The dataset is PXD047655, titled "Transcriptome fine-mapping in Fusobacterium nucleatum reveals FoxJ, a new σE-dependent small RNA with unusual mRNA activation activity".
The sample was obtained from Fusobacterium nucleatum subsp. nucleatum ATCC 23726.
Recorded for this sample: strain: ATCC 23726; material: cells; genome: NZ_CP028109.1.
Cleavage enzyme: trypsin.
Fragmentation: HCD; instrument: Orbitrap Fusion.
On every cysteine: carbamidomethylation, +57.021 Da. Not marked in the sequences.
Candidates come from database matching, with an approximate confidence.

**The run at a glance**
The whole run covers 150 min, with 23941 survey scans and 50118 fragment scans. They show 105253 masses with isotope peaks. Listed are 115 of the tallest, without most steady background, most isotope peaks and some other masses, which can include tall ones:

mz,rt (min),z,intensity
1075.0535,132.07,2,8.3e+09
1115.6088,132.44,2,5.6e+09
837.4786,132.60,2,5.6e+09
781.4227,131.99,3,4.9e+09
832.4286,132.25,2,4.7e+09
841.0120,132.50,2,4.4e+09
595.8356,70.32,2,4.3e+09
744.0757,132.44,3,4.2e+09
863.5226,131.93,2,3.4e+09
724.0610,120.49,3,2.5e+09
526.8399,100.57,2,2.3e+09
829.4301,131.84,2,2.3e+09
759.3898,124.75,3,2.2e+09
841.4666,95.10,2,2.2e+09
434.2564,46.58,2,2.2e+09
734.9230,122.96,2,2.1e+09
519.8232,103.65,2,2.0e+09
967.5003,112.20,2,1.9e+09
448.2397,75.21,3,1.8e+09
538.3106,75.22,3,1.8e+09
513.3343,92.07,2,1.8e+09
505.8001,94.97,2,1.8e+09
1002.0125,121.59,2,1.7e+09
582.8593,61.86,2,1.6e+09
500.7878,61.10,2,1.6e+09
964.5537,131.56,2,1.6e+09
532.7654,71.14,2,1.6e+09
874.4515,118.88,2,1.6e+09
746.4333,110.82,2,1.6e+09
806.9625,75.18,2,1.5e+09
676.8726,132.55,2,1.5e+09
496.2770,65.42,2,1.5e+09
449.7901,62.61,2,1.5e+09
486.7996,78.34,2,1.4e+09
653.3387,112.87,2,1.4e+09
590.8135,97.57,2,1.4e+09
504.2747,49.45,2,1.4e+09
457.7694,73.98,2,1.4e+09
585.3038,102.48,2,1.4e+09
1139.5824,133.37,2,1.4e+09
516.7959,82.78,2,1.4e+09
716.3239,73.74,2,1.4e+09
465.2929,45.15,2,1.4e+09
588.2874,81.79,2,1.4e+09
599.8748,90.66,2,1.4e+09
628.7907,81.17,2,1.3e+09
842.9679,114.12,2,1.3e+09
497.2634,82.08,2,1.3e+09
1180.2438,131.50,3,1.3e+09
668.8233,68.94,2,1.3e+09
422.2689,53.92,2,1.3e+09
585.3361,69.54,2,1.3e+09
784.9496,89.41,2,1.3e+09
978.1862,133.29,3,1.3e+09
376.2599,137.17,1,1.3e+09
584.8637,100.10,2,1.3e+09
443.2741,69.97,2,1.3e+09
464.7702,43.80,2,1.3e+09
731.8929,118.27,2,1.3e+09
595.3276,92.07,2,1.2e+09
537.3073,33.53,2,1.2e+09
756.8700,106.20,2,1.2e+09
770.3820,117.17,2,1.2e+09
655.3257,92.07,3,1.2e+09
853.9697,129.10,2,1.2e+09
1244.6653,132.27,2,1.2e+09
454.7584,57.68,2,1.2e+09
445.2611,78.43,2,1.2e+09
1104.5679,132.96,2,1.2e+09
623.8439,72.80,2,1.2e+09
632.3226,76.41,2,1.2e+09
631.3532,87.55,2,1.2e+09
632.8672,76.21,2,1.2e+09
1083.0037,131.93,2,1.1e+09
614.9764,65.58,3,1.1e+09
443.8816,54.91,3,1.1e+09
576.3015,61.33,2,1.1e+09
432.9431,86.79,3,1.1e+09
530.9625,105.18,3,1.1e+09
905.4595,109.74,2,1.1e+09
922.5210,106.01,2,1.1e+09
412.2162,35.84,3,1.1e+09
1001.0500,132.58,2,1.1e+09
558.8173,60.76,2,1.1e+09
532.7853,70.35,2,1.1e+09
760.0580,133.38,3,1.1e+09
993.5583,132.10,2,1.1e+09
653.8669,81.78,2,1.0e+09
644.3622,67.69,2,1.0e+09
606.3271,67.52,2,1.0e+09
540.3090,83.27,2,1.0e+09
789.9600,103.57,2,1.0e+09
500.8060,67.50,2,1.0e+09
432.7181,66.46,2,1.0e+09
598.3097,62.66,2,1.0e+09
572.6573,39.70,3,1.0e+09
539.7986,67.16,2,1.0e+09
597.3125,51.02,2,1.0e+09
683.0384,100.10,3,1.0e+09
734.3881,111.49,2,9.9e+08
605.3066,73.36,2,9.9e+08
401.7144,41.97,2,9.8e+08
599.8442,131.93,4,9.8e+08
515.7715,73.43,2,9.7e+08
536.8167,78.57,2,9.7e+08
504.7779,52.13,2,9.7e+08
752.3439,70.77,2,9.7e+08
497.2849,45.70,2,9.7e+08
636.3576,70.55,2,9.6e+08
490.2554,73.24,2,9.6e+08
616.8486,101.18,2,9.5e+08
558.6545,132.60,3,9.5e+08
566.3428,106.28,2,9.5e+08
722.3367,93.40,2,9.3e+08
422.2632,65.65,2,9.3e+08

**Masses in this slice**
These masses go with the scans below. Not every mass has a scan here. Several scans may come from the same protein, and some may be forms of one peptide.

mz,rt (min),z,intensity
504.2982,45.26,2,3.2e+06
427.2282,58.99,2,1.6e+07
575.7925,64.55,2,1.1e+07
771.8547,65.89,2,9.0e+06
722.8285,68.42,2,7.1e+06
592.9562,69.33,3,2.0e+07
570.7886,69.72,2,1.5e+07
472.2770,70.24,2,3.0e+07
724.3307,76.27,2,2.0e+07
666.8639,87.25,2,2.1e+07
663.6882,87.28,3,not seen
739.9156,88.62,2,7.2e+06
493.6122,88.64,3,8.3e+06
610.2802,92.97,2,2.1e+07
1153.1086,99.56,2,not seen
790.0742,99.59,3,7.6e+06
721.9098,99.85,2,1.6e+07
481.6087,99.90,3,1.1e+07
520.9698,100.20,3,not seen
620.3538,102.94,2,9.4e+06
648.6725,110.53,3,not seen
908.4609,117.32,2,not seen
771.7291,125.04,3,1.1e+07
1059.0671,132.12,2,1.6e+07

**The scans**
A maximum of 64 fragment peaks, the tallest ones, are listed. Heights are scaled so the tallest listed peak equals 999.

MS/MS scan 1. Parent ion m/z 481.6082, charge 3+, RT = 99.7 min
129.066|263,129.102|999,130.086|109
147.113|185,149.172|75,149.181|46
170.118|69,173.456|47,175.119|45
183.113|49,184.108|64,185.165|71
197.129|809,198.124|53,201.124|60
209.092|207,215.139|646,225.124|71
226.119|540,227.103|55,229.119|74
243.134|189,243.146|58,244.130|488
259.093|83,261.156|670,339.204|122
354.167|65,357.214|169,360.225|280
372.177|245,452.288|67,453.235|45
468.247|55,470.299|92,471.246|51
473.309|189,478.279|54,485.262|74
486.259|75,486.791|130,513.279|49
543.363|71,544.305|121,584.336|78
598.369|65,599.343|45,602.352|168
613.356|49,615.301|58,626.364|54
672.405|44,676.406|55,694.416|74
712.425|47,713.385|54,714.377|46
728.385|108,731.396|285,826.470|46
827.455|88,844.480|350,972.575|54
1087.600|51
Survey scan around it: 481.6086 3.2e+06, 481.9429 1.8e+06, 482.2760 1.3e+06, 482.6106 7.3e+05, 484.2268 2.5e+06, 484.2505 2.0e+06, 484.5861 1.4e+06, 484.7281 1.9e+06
Peak assignments: {"y1 +K": 147.113, "y2 +N": 261.156, "y3 +V": 360.225, "y4 +L": 473.309, "y5 +E": 602.352, "y6 +E": 731.396, "y7 +L": 844.480, "y8 +K": 972.575, "y8²⁺": 486.791, "y9 +D": 1087.600, "y9²⁺": 544.305, "b2 +EI": 243.134, "b4 +ID": 471.246, "b5 +K": 599.343, "b6 +L": 712.425, "y1-H2O": 129.102, "y1-NH3": 130.086, "y2-H2O": 243.146, "y2-NH3": 244.130, "y5-H2O": 584.336, "y6-H2O": 713.385, "y7-H2O": 826.470, "y7-NH3": 827.455, "y8-NH3²⁺": 478.279, "b2-H2O": 225.124, "b4-H2O": 453.235, "b6-H2O": 694.416, "a2": 215.139, "int ID-CO": 201.124, "int ID": 229.119, "int EE": 259.093, "int LEE-H2O": 354.167, "int IDK": 357.214, "int LEE": 372.177, "int IIDK": 470.299, "int LEEL": 485.262, "int DKLE": 486.259}
Best hit: EIIDKLEELVNK 0.99

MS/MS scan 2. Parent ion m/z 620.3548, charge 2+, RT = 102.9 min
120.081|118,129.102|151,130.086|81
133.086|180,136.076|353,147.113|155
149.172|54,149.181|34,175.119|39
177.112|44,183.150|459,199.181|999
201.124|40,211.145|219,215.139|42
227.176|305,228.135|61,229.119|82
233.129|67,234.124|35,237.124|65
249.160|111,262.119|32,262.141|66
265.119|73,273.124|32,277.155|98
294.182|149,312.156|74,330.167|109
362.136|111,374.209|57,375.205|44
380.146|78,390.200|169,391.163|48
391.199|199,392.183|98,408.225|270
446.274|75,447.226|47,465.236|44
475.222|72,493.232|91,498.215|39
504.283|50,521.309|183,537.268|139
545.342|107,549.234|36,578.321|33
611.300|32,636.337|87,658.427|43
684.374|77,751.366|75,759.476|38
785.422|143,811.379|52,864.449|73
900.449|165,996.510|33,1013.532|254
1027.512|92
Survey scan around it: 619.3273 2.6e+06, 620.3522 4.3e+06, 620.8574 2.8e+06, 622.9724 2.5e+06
Peak assignments: {"y1 +K": 147.113, "y2 +F": 294.182, "y3 +N": 408.225, "y4 +L": 521.309, "y5 +Y": 684.374, "y6 +T": 785.422, "y7 +D": 900.449, "y8 +L": 1013.532, "b2 +II": 227.176, "y1-H2O": 129.102, "y1-NH3": 130.086, "y2-NH3": 277.155, "y3-NH3": 391.199, "y4-NH3": 504.283, "y8-NH3": 996.510, "a2": 199.181, "int LD-CO": 201.124, "int LN": 228.135, "int LD": 229.119, "int NF-CO": 234.124, "int TY-CO": 237.124, "int NF": 262.119, "int TY": 265.119, "int LDT-H2O": 312.156, "int LDT": 330.167, "int DTY-H2O": 362.136, "int LNF": 375.205, "int DTY": 380.146, "int LDTY": 493.232, "imm(F)": 120.081, "imm(Y)": 136.076}
Best hit: IILDTYLNFK 0.99

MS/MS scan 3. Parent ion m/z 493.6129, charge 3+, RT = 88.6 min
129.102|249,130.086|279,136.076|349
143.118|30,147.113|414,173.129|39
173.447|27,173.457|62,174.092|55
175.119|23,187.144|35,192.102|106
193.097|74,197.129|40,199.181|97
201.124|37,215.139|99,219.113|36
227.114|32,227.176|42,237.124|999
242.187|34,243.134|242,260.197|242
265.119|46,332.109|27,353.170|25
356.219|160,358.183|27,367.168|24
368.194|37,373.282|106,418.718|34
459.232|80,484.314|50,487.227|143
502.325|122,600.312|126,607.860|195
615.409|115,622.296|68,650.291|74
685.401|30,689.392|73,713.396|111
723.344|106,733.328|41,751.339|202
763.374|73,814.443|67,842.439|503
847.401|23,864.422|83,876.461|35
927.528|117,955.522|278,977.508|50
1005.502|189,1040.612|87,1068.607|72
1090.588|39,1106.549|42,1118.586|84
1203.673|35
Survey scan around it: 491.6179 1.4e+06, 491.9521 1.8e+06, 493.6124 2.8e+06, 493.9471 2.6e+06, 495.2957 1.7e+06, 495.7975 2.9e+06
Peak assignments: {"y1 +K": 147.113, "y2 +I": 260.197, "y3 +L": 373.282, "y3²⁺": 187.144, "y4 +E": 502.325, "y5 +I": 615.409, "y10²⁺": 607.860, "y11²⁺ +Y": 689.392, "b2 +TY": 265.119, "b5 +SRN": 622.296, "b6 +E": 751.339, "b7 +L": 864.422, "b8 +I": 977.508, "b9 +E": 1106.549, "y1-H2O": 129.102, "y1-NH3": 130.086, "y2-H2O": 242.187, "y4-H2O": 484.314, "b6-H2O": 733.328, "b6-H2O²⁺": 367.168, "b7-NH3": 847.401, "a2": 237.124, "a6": 723.344, "int LI-CO": 199.181, "int EL-CO": 215.139, "int LI": 227.176, "int EL": 243.134, "int ELI": 356.219, "int SRN": 358.183, "int SRNE": 487.227, "imm(Y)": 136.076}
Best hit: TYSRNELIELIK 0.99

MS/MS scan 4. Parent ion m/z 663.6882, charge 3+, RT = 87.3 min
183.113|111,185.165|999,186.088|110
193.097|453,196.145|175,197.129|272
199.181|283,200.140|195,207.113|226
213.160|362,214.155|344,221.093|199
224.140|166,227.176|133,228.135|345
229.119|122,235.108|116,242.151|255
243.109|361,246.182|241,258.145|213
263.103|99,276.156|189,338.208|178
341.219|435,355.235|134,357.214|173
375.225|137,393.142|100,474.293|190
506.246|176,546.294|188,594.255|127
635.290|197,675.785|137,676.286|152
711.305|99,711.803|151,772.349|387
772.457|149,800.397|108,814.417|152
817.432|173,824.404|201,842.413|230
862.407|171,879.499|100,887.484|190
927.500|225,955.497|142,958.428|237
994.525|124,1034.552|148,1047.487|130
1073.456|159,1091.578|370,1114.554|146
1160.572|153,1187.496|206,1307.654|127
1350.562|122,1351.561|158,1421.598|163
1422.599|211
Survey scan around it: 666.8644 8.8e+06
Peak assignments: {"y2 +VK": 246.182, "y3 +E": 375.225, "y4 +V": 474.293, "y7 +ANI": 772.457, "y8 +D": 887.484, "y9 +F": 1034.552, "y15²⁺": 817.432, "b3 +GGQ": 243.109, "b9": 842.413, "b10 +I": 955.497, "y3-H2O": 357.214, "b9-H2O": 824.404, "a9": 814.417, "a10": 927.500}
Best hit: GGQLGDRGTIFDANIVEVK 0.99

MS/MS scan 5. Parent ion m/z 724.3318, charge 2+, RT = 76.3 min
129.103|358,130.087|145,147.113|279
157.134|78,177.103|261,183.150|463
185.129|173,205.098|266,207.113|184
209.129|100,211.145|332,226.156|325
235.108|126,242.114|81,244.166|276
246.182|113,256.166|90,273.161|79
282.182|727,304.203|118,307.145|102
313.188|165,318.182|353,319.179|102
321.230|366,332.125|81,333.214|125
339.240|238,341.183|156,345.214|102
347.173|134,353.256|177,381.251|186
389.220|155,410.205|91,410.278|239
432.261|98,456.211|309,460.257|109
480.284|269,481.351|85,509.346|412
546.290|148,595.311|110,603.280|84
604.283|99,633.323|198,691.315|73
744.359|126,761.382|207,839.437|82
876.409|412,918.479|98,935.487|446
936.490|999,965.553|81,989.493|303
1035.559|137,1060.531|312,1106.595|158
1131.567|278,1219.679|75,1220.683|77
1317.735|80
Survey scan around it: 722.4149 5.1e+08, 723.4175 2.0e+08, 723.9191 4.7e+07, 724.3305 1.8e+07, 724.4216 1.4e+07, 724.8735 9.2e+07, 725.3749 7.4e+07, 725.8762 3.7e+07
Peak assignments: {"y1 +K": 147.113, "y2 +C": 307.145, "b2 +SF": 235.108, "y1-H2O": 129.103, "y1-NH3": 130.087, "a2": 207.113}
Best hit: SFSLNSNIYDCK 0.90

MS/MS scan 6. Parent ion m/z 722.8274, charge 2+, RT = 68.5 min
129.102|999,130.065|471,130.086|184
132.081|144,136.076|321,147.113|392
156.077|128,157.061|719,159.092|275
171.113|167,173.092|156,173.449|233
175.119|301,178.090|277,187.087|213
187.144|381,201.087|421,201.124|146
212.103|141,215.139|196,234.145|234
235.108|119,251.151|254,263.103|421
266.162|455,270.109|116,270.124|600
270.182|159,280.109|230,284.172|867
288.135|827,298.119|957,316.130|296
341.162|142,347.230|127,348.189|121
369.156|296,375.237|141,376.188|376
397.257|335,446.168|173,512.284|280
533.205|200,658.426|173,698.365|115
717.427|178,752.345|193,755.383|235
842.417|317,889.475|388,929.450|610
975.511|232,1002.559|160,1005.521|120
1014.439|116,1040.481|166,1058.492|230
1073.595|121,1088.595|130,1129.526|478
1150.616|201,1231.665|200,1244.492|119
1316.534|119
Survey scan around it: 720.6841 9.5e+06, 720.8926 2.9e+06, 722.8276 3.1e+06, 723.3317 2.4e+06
Peak assignments: {"y1 +K": 147.113, "y2 +H": 284.172, "y3 +I": 397.257, "y4 +D": 512.284, "y5 +W": 698.365, "y6 +G": 755.383, "y7 +S": 842.417, "y8 +S": 929.450, "y9 +E": 1058.492, "y10 +A": 1129.526, "b2 +EW": 316.130, "y1-H2O": 129.102, "y1-NH3": 130.086, "y2-H2O": 266.162, "y9-H2O": 1040.481, "b2-H2O": 298.119, "b3-H2O": 369.156, "a2": 288.135, "int SGWD": 446.168, "imm(W)": 159.092}
Best hit: EWAESSGWDIHK 0.99

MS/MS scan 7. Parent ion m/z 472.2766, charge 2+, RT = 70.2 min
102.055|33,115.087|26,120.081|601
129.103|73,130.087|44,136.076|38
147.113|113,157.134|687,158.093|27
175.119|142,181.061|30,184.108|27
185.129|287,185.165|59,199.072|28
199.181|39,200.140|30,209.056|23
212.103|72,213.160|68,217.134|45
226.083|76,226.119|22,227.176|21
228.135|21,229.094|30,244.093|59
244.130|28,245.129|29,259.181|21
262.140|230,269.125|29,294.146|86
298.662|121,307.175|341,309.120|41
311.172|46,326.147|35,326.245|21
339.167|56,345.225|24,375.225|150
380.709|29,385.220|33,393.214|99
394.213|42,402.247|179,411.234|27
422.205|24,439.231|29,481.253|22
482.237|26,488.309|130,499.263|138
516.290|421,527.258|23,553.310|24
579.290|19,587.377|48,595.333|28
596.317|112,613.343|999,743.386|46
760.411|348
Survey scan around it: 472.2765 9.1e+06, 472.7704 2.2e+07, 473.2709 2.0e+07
Peak assignments: {"y1 +K": 147.113, "y2 +D": 262.140, "y3 +L": 375.225, "y4 +I": 488.309, "y5 +V": 587.377, "b2 +EN": 244.093, "y1-H2O": 129.103, "y1-NH3": 130.087, "y2-H2O": 244.130, "b2-H2O": 226.083, "b3-H2O": 339.167, "a1": 102.055}
Best hit: ENLVILDK 0.90
Likely interfering peptide: AIFPNGGLR (2+), giving y1 175.119, b2 185.129, y3 345.225, y4 402.247, y5 516.290, y6 613.343, y7 760.411

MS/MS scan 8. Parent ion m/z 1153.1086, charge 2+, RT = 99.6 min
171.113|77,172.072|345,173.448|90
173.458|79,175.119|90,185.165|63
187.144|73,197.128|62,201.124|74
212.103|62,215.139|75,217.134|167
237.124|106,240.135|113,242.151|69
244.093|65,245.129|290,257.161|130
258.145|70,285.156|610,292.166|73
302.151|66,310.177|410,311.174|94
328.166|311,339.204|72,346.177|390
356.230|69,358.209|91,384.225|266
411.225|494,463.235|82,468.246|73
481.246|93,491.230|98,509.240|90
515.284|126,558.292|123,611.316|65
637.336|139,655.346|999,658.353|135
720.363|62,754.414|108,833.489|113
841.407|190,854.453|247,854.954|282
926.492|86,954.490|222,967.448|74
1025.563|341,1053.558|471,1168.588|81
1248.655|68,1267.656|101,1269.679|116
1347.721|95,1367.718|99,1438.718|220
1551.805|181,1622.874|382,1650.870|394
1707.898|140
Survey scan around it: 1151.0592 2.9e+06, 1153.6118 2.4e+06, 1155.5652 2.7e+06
Peak assignments: {"y2 +YK": 310.177, "y3 +T": 411.225, "y4 +F": 558.292, "y5 +P": 655.346, "y6 +V": 754.414, "y14": 1707.898, "y14²⁺": 854.453, "b2 +GN": 172.072, "b3 +I": 285.156, "b4 +V": 384.225, "b13": 1438.718, "b14 +I": 1551.805, "b15 +V": 1650.870, "y2-H2O": 292.166, "y5-H2O": 637.336, "a3": 257.161, "a4": 356.230, "a15": 1622.874, "int VP": 197.128, "int PF-CO": 217.134, "int PF": 245.129, "int PFT-H2O": 328.166, "int PFT": 346.177, "int PFTY": 509.240, "int PELRD": 611.316, "y14²⁺ 13C": 854.954}
Best hit: GNIVVDPELRDTEIVPFTYK 0.99

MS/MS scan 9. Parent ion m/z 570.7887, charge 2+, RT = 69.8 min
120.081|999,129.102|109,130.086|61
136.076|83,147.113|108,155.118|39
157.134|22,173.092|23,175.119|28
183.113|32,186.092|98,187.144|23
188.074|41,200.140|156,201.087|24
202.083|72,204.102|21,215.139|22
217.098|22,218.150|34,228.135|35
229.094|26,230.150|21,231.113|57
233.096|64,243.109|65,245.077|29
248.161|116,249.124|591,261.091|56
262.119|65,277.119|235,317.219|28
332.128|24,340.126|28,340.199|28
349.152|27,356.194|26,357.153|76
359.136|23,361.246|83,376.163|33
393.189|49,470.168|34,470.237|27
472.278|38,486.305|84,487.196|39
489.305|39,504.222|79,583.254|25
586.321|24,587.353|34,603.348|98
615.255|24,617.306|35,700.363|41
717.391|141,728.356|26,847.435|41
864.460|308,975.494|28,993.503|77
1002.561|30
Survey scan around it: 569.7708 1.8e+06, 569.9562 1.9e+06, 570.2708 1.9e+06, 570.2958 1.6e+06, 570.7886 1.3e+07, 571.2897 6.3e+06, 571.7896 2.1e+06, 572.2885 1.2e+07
Peak assignments: {"y1 +K": 147.113, "y2 +T": 248.161, "y3 +L": 361.246, "y4 +Q": 489.305, "y5 +N": 603.348, "y6 +N": 717.391, "y7 +F": 864.460, "y8 +E": 993.503, "b2 +FE": 277.119, "y1-H2O": 129.102, "y1-NH3": 130.086, "y2-H2O": 230.150, "y4-NH3": 472.278, "y5-NH3": 586.321, "y6-NH3": 700.363, "y7-NH3": 847.435, "y8-H2O": 975.494, "a2": 249.124, "int LT-CO": 187.144, "int LT": 215.139, "int NN": 229.094, "int NQ": 243.109, "int FN": 262.119, "int NQL": 356.194, "int NNQ": 357.153, "int FNN": 376.163, "int NNQL": 470.237, "int FNNQ": 504.222, "imm(F)": 120.081}
Best hit: FEFNNQLTK 0.99

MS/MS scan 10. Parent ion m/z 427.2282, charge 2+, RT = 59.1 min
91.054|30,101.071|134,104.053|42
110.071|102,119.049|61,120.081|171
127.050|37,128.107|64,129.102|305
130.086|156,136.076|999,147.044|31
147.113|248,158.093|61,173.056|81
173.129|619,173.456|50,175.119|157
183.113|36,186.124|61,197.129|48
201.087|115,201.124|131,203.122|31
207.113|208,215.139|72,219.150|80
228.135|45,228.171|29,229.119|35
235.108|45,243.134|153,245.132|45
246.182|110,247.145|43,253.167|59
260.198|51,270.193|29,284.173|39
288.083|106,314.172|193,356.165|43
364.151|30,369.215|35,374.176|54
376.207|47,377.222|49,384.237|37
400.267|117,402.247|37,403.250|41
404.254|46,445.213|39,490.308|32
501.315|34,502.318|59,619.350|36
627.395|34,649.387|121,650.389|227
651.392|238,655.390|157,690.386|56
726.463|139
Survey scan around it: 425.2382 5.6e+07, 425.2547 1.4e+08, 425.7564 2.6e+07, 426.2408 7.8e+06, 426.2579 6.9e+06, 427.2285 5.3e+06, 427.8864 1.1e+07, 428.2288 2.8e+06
Peak assignments: {"y1 +K": 147.113, "y2 +V": 246.182, "y3 +M": 377.222, "y4 +L": 490.308, "y5 +E": 619.350, "y6 +A": 690.386, "b2 +YA": 235.108, "b3 +E": 364.151, "y1-H2O": 129.102, "y1-NH3": 130.086, "y2-H2O": 228.171, "a2": 207.113, "int AEL": 314.172, "int ELM-H2O": 356.165, "int ELM": 374.176, "int AELM": 445.213, "imm(M)": 104.053, "imm(Y)": 136.076}
Best hit: YAELMVK 0.99

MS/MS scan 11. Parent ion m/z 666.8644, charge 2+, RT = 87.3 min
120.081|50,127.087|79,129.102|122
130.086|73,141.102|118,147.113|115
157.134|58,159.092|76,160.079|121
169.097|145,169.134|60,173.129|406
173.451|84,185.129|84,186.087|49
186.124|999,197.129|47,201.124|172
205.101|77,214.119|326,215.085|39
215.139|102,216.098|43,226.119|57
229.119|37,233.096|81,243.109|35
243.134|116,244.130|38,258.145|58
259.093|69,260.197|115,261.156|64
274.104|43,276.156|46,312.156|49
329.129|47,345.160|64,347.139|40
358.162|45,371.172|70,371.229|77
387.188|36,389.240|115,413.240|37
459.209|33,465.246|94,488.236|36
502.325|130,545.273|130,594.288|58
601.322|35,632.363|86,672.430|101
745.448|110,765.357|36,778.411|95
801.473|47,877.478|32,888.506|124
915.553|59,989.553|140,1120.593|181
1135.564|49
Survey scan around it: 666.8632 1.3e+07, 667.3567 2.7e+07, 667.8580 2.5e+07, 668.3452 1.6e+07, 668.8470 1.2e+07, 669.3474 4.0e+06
Peak assignments: {"y1 +K": 147.113, "y2 +E": 276.156, "y3 +I": 389.240, "y6 +GSV": 632.363, "y7 +L": 745.448, "y9 +GI": 915.553, "b2 +MT": 233.096, "b3 +N": 347.139, "y1-H2O": 129.102, "y1-NH3": 130.086, "y2-H2O": 258.145, "y3-H2O": 371.229, "b2-H2O": 215.085, "b3-H2O": 329.129, "a2": 205.101}
Best hit: MTNAGILGSVIEK 0.99
Likely interfering peptide: NVMTSEGILELK (2+), giving b2 214.119, y2 260.197, b3 345.160, y4 502.325, y6 672.430, y7 801.473, y8 888.506, y9 989.553, y10 1120.593

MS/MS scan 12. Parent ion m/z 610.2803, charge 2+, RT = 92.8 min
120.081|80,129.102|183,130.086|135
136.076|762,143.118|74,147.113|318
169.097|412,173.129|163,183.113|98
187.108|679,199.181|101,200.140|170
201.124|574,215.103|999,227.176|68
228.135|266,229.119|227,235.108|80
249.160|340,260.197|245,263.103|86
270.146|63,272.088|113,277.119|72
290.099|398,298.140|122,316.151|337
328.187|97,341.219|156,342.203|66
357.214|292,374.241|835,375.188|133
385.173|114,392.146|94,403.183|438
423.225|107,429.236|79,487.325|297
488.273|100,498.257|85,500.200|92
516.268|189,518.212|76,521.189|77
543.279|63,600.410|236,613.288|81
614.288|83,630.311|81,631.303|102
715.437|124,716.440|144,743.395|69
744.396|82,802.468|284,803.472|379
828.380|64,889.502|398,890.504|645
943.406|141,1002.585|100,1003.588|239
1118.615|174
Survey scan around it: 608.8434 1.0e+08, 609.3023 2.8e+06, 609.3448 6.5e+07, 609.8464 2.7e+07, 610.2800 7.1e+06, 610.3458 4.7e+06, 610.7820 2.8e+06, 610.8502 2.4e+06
Peak assignments: {"y1 +K": 147.113, "y3 +FE": 423.225, "y6 +FEE": 828.380, "y7 +D": 943.406, "y1-H2O": 129.102, "y1-NH3": 130.086, "a2": 249.160, "imm(F)": 120.081, "imm(Y)": 136.076}
Best hit: YLDFEEFEK 0.90
Likely interfering peptide: VDLSSDLINLK (2+), giving b2 215.103, y2 260.197, b3 328.187, y3 374.241, y4 487.325, y5 600.410, y6 715.437, y7 802.468, y8 889.502, y9 1002.585

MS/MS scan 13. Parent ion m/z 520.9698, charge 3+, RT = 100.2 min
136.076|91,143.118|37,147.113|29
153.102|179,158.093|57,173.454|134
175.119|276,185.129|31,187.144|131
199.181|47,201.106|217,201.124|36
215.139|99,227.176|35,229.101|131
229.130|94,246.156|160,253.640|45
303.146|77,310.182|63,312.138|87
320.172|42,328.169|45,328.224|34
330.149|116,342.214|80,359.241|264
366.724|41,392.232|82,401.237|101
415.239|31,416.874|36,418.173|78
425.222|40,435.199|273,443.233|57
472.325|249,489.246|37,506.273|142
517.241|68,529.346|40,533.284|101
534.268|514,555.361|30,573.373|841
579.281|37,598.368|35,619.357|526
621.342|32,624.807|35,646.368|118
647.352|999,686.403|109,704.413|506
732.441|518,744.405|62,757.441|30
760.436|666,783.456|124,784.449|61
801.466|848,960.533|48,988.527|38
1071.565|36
Peak assignments: {"y1 +R": 175.119, "y2 +A": 246.156, "y3 +I": 359.241, "y4 +I": 472.325, "y5 +T": 573.373, "y6 +M": 704.413, "y7 +P": 801.466, "y7²⁺": 401.237, "b2 +YR": 320.172, "b3 +D": 435.199, "b4 +V": 534.268, "b5 +I": 647.352, "b6 +L": 760.436, "b8 +PM": 988.527, "y1-NH3": 158.093, "y2-NH3": 229.130, "y3-NH3": 342.214, "y5-H2O": 555.361, "y6-H2O": 686.403, "y7-H2O": 783.456, "y7-H2O²⁺": 392.232, "b2-NH3": 303.146, "b3-NH3": 418.173, "b4-NH3": 517.241, "b9-H2O": 1071.565, "a4": 506.273, "a5": 619.357, "a6": 732.441, "a8": 960.533, "int IA": 185.129, "int TI-CO": 187.144, "int IL-CO": 199.181, "int PM-CO": 201.106, "int TI": 215.139, "int IL": 227.176, "int PM": 229.101, "int PMT-H2O": 312.138, "int TII": 328.224, "int PMT": 330.149, "int LPMT": 443.233, "imm(Y)": 136.076}
Best hit: YRDVILPMTIIAR 0.99

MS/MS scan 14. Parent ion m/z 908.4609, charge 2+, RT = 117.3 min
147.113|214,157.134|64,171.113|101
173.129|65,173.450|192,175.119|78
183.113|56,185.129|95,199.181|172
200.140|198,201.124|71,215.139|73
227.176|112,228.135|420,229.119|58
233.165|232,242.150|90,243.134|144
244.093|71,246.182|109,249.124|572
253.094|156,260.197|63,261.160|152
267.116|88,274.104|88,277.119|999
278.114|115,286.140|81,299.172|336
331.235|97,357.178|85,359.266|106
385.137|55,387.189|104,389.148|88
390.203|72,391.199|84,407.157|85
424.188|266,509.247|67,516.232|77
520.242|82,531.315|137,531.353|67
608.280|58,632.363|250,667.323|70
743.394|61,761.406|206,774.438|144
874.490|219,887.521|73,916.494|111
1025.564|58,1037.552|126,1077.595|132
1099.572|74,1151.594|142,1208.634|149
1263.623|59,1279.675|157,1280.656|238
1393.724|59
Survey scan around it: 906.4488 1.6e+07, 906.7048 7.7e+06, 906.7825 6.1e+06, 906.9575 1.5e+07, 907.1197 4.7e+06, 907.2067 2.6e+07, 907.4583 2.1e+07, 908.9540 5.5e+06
Peak assignments: {"y1 +R": 175.119, "y9": 1077.595, "y10 +M": 1208.634, "y11 +A": 1279.675, "b2 +GL": 171.113, "b3 +D": 286.140, "b6 +NHA": 608.280}
Best hit: GLDNHAMGTLFEEIIR 0.90
Likely interfering peptide: FEFLENYLETGDLVK (2+), giving y1 147.113, y2 246.182, b2 277.119, y3 359.266, b3 424.188, y5 531.315, y6 632.363, y7 761.406, y8 874.490, y9 1037.552, y10 1151.594, y12 1393.724

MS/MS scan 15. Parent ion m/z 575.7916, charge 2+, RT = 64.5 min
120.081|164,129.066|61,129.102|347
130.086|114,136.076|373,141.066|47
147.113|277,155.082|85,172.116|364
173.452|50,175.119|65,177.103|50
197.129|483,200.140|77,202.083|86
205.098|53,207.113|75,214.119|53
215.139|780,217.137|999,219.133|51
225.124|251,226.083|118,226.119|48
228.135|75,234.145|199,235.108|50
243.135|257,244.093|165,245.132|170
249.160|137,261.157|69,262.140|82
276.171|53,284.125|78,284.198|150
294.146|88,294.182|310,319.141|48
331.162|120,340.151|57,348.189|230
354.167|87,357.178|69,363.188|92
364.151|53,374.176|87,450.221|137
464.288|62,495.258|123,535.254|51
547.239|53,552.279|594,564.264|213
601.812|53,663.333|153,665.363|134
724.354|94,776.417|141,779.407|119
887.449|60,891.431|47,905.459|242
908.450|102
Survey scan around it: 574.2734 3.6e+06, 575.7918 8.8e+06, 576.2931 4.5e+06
Peak assignments: {"y1 +K": 147.113, "y2 +S": 234.145, "y3 +N": 348.189, "y4 +F": 495.258, "y5 +G": 552.279, "y6 +I": 665.363, "y7 +N": 779.407, "y8 +E": 908.450, "b2 +EL": 243.135, "y1-H2O": 129.102, "y1-NH3": 130.086, "y3-NH3": 331.162, "y5-NH3": 535.254, "y8-NH3": 891.431, "b2-H2O": 225.124, "b3-H2O": 354.167, "a2": 215.139, "int GFN": 319.141, "int LEN": 357.178, "imm(F)": 120.081}
Best hit: ELENIGFNSK 0.99

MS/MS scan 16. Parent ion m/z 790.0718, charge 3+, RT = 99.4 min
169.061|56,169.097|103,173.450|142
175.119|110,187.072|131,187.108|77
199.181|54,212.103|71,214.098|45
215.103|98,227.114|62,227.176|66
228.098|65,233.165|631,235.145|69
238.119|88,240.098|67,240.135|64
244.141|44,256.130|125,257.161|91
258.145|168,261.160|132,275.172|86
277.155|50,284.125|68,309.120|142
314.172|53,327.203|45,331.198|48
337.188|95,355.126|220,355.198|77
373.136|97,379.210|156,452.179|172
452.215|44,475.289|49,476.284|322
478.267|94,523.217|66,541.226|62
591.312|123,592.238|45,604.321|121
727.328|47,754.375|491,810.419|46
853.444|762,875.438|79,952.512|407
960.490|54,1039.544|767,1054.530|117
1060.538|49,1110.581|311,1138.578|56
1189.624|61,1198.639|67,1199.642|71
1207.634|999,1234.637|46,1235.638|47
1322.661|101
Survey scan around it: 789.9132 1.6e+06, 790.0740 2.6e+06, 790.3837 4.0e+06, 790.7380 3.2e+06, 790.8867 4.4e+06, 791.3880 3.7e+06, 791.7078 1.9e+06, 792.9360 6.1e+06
Peak assignments: {"y2 +QK": 275.172, "y4 +SI": 475.289, "y9": 1060.538, "y15²⁺": 875.438, "y17²⁺ +GL": 960.490, "y19²⁺ +ST": 1054.530, "b2 +FI": 261.160, "y2-H2O": 257.161, "y2-NH3": 258.145, "a2": 233.165}
Best hit: FISTGLMTNMIVRDENASIQK 0.90
Likely interfering peptide: EGADPASVVYDTLSR (2+), giving y1 175.119, b2 187.072, b4 373.136, y4 476.284, b6 541.226, y5 591.312, b8 727.328, y6 754.375, y7 853.444, y8 952.512, y9 1039.544, y10 1110.581, y11 1207.634, y12 1322.661

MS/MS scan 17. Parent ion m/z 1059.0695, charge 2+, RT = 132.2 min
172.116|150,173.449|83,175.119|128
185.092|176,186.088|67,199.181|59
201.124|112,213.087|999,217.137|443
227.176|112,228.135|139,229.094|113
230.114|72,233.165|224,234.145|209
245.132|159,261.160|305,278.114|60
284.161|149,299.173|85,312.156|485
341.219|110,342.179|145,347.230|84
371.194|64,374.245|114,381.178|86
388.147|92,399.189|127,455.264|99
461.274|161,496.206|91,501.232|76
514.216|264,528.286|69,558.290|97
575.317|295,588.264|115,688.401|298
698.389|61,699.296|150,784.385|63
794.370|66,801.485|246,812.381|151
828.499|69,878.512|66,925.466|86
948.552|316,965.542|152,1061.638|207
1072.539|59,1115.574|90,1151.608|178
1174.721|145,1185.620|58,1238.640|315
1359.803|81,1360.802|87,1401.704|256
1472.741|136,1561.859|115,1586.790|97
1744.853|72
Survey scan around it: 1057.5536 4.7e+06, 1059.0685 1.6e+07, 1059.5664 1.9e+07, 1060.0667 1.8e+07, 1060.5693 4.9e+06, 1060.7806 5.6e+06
Peak assignments: {"y2 +SK": 234.145, "y3 +I": 347.230, "y4 +N": 461.274, "y5 +N": 575.317, "y6 +L": 688.401, "y7 +L": 801.485, "y8 +F": 948.552, "y9 +L": 1061.638, "y10 +L": 1174.721, "y12 +GQ": 1359.803, "y14 +SD": 1561.859, "b2 +ML": 245.132, "y5-NH3": 558.290, "a2": 217.137, "int GQL": 299.173, "int PDV": 312.156, "int LLN": 341.219, "int LNN": 342.179, "int LLF": 374.245, "int SDGQ": 388.147, "int PDVS": 399.189, "int LLNN": 455.264, "int PDVSD": 514.216, "y12 13C": 1360.802}
Best hit: MLPDVSDGQLLFLLNNISK 0.99

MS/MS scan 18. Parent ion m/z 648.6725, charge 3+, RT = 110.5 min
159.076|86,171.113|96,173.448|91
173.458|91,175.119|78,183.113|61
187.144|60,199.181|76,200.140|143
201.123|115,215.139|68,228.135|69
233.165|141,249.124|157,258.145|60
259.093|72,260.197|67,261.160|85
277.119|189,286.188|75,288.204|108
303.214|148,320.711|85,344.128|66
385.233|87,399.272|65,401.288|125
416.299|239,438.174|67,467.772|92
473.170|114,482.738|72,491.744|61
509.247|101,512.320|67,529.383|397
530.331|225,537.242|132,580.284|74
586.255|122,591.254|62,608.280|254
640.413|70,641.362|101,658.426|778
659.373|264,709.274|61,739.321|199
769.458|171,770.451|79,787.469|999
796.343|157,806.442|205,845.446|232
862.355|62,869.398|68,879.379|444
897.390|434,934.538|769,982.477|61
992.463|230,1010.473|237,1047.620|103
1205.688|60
Compared with scan 14, the neutral mass is about 128.09 Da heavier. The peaks in common include scan 14's b2 and b6. Moved by the same mass: that scan's y1 to 303.214 (y2 here), y9 to 1205.688 (y10 here).
Peak assignments: {"y2 +RK": 303.214, "y3 +I": 416.299, "y4 +I": 529.383, "y5 +E": 658.426, "y6 +E": 787.469, "y7 +F": 934.538, "y7²⁺": 467.772, "y8 +L": 1047.620, "y10 +GT": 1205.688, "b2 +GL": 171.113, "b5 +DNH": 537.242, "b6 +A": 608.280, "b7 +M": 739.321, "b8 +G": 796.343, "b9 +T": 897.390, "b10 +L": 1010.473, "y2-NH3": 286.188, "y3-NH3": 399.272, "y3-NH3²⁺": 200.140, "y5-H2O": 640.413, "y5-H2O²⁺": 320.711, "y6-H2O": 769.458, "y6-H2O²⁺": 385.233, "b6-NH3": 591.254, "b9-H2O": 879.379, "b10-H2O": 992.463, "a3": 258.145, "a5": 509.247, "a6": 580.284, "a9": 869.398, "a10": 982.477, "int GT": 159.076, "int TL-CO": 187.144, "int TL": 215.139, "int LF-CO": 233.165, "int FE-CO": 249.124, "int EE": 259.093, "int LF": 261.160, "int FE": 277.119, "int DNHA": 438.174, "int EIIR": 512.320}
Best hit: GLDNHAMGTLFEEIIRK 0.99

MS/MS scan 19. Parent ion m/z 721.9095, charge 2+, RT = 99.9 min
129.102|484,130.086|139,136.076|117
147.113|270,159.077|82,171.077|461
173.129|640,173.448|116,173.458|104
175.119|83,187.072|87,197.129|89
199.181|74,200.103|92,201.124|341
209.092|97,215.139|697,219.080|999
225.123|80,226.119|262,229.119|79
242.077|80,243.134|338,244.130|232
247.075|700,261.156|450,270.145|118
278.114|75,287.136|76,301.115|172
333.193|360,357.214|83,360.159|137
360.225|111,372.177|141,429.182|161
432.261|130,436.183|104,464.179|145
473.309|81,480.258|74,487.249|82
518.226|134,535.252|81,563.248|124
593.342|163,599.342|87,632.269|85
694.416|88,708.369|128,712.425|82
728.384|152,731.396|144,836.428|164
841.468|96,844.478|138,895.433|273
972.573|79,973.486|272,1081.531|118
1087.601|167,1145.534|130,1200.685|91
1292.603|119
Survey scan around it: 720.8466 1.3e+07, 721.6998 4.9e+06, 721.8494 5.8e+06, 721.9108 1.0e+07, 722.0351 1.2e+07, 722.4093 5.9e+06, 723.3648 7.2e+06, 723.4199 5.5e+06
The same neutral mass as scan 1, in a different charge state and at about the same time. Recurring here: scan 1's y1, y2, y3, y4, y6, y7, y8 and y9.
Peak assignments: {"y1 +K": 147.113, "y2 +N": 261.156, "y3 +V": 360.225, "y4 +L": 473.309, "y6 +EE": 731.396, "y7 +L": 844.478, "y8 +K": 972.573, "y9 +D": 1087.601, "y10 +I": 1200.685, "b2 +EI": 243.134, "b5 +IDK": 599.342, "b6 +L": 712.425, "b7 +E": 841.468, "y1-H2O": 129.102, "y1-NH3": 130.086, "y2-NH3": 244.130, "b2-H2O": 225.123, "b6-H2O": 694.416, "a2": 215.139, "int IDK": 357.214, "int LEE": 372.177}
Best hit: EIIDKLEELVNK 0.99
Likely interfering peptide: SLSAQALSIFGDHQDIYAAR (3+), giving y1 175.119, b2 201.124, y4 480.258, b5 487.249, y5 593.342, y6 708.369, y7 836.428, y8 973.486, y10 1145.534, y11 1292.603

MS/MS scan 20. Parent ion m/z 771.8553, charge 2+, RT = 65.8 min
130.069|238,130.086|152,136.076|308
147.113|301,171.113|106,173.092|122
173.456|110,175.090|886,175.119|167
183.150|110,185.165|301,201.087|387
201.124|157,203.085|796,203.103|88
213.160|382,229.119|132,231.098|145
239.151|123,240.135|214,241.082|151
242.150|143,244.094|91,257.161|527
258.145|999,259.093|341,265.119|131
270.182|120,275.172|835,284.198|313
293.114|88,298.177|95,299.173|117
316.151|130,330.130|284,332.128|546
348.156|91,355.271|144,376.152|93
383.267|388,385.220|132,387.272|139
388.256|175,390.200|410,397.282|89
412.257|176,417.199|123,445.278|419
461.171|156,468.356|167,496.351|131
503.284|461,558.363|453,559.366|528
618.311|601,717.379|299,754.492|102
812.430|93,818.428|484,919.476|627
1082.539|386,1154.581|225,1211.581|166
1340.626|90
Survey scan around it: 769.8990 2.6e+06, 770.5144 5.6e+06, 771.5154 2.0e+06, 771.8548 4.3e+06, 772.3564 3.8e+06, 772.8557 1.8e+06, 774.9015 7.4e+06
Peak assignments: {"y1 +K": 147.113, "y2 +Q": 275.172, "y3 +D": 390.200, "y4 +L": 503.284, "y5 +D": 618.311, "y6 +V": 717.379, "y7 +T": 818.428, "y8 +T": 919.476, "y9 +Y": 1082.539, "y10 +E": 1211.581, "y11 +E": 1340.626, "b2 +MA": 203.085, "b3 +E": 332.128, "b4 +E": 461.171, "y1-NH3": 130.086, "y2-H2O": 257.161, "y2-NH3": 258.145, "a2": 175.090, "int AE-CO": 173.092, "int AE": 201.087, "int TV": 201.124, "int TT": 203.103, "int DL": 229.119, "int EE-CO": 231.098, "int EE-H2O": 241.082, "int DQ": 244.094, "int EE": 259.093, "int YT": 265.119, "int EY": 293.114, "int TVD": 316.151, "int AEE": 330.130, "int TTVD": 417.199, "imm(Y)": 136.076}
Best hit: MAEEYTTVDLDQK 0.99

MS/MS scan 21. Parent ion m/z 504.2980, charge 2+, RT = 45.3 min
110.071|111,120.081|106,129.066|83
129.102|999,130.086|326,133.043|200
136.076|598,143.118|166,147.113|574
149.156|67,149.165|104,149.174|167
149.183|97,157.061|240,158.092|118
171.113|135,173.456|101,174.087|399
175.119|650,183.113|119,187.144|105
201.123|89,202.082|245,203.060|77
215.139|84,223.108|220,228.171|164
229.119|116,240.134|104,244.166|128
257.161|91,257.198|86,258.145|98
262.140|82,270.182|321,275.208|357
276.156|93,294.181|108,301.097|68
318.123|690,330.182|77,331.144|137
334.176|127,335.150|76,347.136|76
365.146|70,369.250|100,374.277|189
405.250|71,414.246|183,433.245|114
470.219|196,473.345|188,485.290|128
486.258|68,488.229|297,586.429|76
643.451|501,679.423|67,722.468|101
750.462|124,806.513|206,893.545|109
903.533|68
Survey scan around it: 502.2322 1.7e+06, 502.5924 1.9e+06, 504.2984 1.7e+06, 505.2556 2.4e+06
Peak assignments: {"y1 +K": 147.113, "y2 +K": 275.208, "y3 +V": 374.277, "y4 +V": 473.345, "y5 +I": 586.429, "y6 +G": 643.451, "y7 +Y": 806.513, "y8 +S": 893.545, "b2 +NS": 202.082, "b3 +Y": 365.146, "y1-H2O": 129.102, "y1-NH3": 130.086, "y2-H2O": 257.198, "b3-H2O": 347.136, "a2": 174.087, "int GIV": 270.182, "int YGI": 334.176, "int GIVV": 369.250, "int YGIV": 433.245, "imm(Y)": 136.076}
Best hit: NSYGIVVKK 0.99

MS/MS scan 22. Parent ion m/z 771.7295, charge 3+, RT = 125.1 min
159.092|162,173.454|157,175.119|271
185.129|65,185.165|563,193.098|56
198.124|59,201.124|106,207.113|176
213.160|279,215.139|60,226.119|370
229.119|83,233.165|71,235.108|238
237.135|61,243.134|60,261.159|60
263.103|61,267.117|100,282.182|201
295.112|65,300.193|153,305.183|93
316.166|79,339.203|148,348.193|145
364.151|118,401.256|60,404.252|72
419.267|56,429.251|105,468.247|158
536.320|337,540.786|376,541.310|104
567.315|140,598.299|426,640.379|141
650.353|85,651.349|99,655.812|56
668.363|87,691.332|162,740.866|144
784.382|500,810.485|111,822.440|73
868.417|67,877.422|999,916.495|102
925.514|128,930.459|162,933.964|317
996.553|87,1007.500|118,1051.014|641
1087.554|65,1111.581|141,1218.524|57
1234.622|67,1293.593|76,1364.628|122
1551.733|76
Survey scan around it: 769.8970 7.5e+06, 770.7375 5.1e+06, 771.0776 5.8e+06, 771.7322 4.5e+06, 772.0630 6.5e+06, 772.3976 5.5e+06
Peak assignments: {"y1 +R": 175.119, "y4 +VYV": 536.320, "y5 +D": 651.349, "y8²⁺ +CLR": 540.786, "y9²⁺ +D": 598.299, "y10²⁺ +D": 655.812, "y11²⁺ +A": 691.332, "y12²⁺ +V": 740.866, "y13²⁺ +S": 784.382, "y14²⁺ +W": 877.422, "y15²⁺ +I": 933.964, "y16²⁺ +F": 1007.500, "y17²⁺ +S": 1051.014, "b2 +LV": 213.160, "b3 +S": 300.193, "y10-NH3": 1293.593, "y11-NH3": 1364.628, "y14-H2O²⁺": 868.417, "b3-H2O": 282.182, "b4-H2O": 429.251, "b16-NH3²⁺": 930.459, "a2": 185.165, "int SF-CO": 207.113, "int FI-CO": 233.165, "int SF": 235.108, "int FI": 261.159, "int SFI": 348.193, "imm(W)": 159.092}
Best hit: LVSFIWSVADDCLRDVYVR 0.99

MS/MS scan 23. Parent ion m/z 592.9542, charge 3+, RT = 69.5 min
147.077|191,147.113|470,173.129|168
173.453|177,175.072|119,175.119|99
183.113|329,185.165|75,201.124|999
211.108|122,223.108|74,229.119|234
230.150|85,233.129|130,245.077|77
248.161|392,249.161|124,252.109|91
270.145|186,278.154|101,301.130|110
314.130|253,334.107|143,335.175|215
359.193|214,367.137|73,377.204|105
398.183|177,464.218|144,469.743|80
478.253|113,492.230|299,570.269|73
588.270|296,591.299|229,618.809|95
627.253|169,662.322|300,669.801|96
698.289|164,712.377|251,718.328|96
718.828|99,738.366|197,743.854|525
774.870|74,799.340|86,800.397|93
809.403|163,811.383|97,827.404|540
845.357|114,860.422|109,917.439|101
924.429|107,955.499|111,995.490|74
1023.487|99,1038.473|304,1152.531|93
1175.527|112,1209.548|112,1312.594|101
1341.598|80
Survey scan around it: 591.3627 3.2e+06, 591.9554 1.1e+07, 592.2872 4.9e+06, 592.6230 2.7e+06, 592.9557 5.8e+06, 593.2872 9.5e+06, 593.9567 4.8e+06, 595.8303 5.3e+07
Peak assignments: {"y1 +K": 147.113, "y2 +T": 248.161, "y3 +E": 377.204, "y4 +D": 492.230, "y5 +V": 591.299, "y6 +F": 738.366, "y7 +A": 809.403, "y8 +D": 924.429, "y9 +N": 1038.473, "y10 +H": 1175.527, "y10²⁺": 588.270, "y11²⁺ +Y": 669.801, "y12²⁺ +P": 718.328, "y13²⁺ +L": 774.870, "b2 +EV": 229.119, "y2-H2O": 230.150, "y3-H2O": 359.193, "b2-H2O": 211.108, "a2": 201.124, "int DE": 245.077, "int HN": 252.109, "int YH": 301.130, "int HND": 367.137, "int PYH": 398.183, "int PYHND": 627.253, "int PYHNDA": 698.289, "y12²⁺ 13C": 718.828}
Best hit: EVLPYHNDAFVDETK 0.99
Likely interfering peptide: SSIYSYRGPGLEEGMK (3+), giving b2 175.072, y2 278.154, y3 335.175, y4 464.218, y8 860.422, y9 917.439

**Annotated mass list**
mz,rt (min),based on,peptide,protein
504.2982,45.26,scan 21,NSYGIVVKK,hsdM
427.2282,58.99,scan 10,YAELMVK,Threonine/alanine tRNA ligase second additional domain protein (D5RFU2)
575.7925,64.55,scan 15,ELENIGFNSK,hsdM
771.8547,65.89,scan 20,MAEEYTTVDLDQK,Threonine/alanine tRNA ligase second additional domain protein (D5RFU2)
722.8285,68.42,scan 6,EWAESSGWDIHK,hsdM
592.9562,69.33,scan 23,EVLPYHNDAFVDETK,hsdM
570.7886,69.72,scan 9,FEFNNQLTK,hsdM
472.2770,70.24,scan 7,ENLVILDK,Threonine/alanine tRNA ligase second additional domain protein (D5RFU2)
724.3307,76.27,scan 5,SFSLNSNIYDCK,Threonine/alanine tRNA ligase second additional domain protein (D5RFU2)
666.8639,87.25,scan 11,MTNAGILGSVIEK,hsdM
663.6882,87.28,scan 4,GGQLGDRGTIFDANIVEVK,Threonine/alanine tRNA ligase second additional domain protein (D5RFU2)
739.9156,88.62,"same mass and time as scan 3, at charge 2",TYSRNELIELIK,Threonine/alanine tRNA ligase second additional domain protein (D5RFU2)
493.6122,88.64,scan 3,TYSRNELIELIK,Threonine/alanine tRNA ligase second additional domain protein (D5RFU2)
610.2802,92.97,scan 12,YLDFEEFEK,hsdM
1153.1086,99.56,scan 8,GNIVVDPELRDTEIVPFTYK,hsdM
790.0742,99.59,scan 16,FISTGLMTNMIVRDENASIQK,hsdM
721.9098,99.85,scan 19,EIIDKLEELVNK,Threonine/alanine tRNA ligase second additional domain protein (D5RFU2)
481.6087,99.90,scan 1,EIIDKLEELVNK,Threonine/alanine tRNA ligase second additional domain protein (D5RFU2)
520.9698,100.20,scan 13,YRDVILPMTIIAR,hsdM
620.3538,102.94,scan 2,IILDTYLNFK,hsdM
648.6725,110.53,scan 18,GLDNHAMGTLFEEIIRK,hsdM
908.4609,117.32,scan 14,GLDNHAMGTLFEEIIR,hsdM
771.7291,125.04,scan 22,LVSFIWSVADDCLRDVYVR,hsdM
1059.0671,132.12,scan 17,MLPDVSDGQLLFLLNNISK,hsdM

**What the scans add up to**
- Scans 1, 3, 4, 5, 7, 10, 19 and 20: 7 peptides of Threonine/alanine tRNA ligase second additional domain protein (HMPREF0397_2077, D5RFU2). These scans cover residues 29-55, 101-113, 118-129, 265-271, 316-327 and 356-367 of its 373 residues.
- Scans 2, 6, 8, 9, 11, 12, 13, 14, 15, 16, 17, 18, 21, 22 and 23: 15 peptides of site-specific DNA-methyltransferase (adenine-specific) (hsdM, D5RDS5). These scans cover residues 13-31, 34-46, 63-74, 126-147, 162-187, 355-373, 479-488, 529-538, 581-589, 608-628, 632-651 and 661-675 of its 725 residues.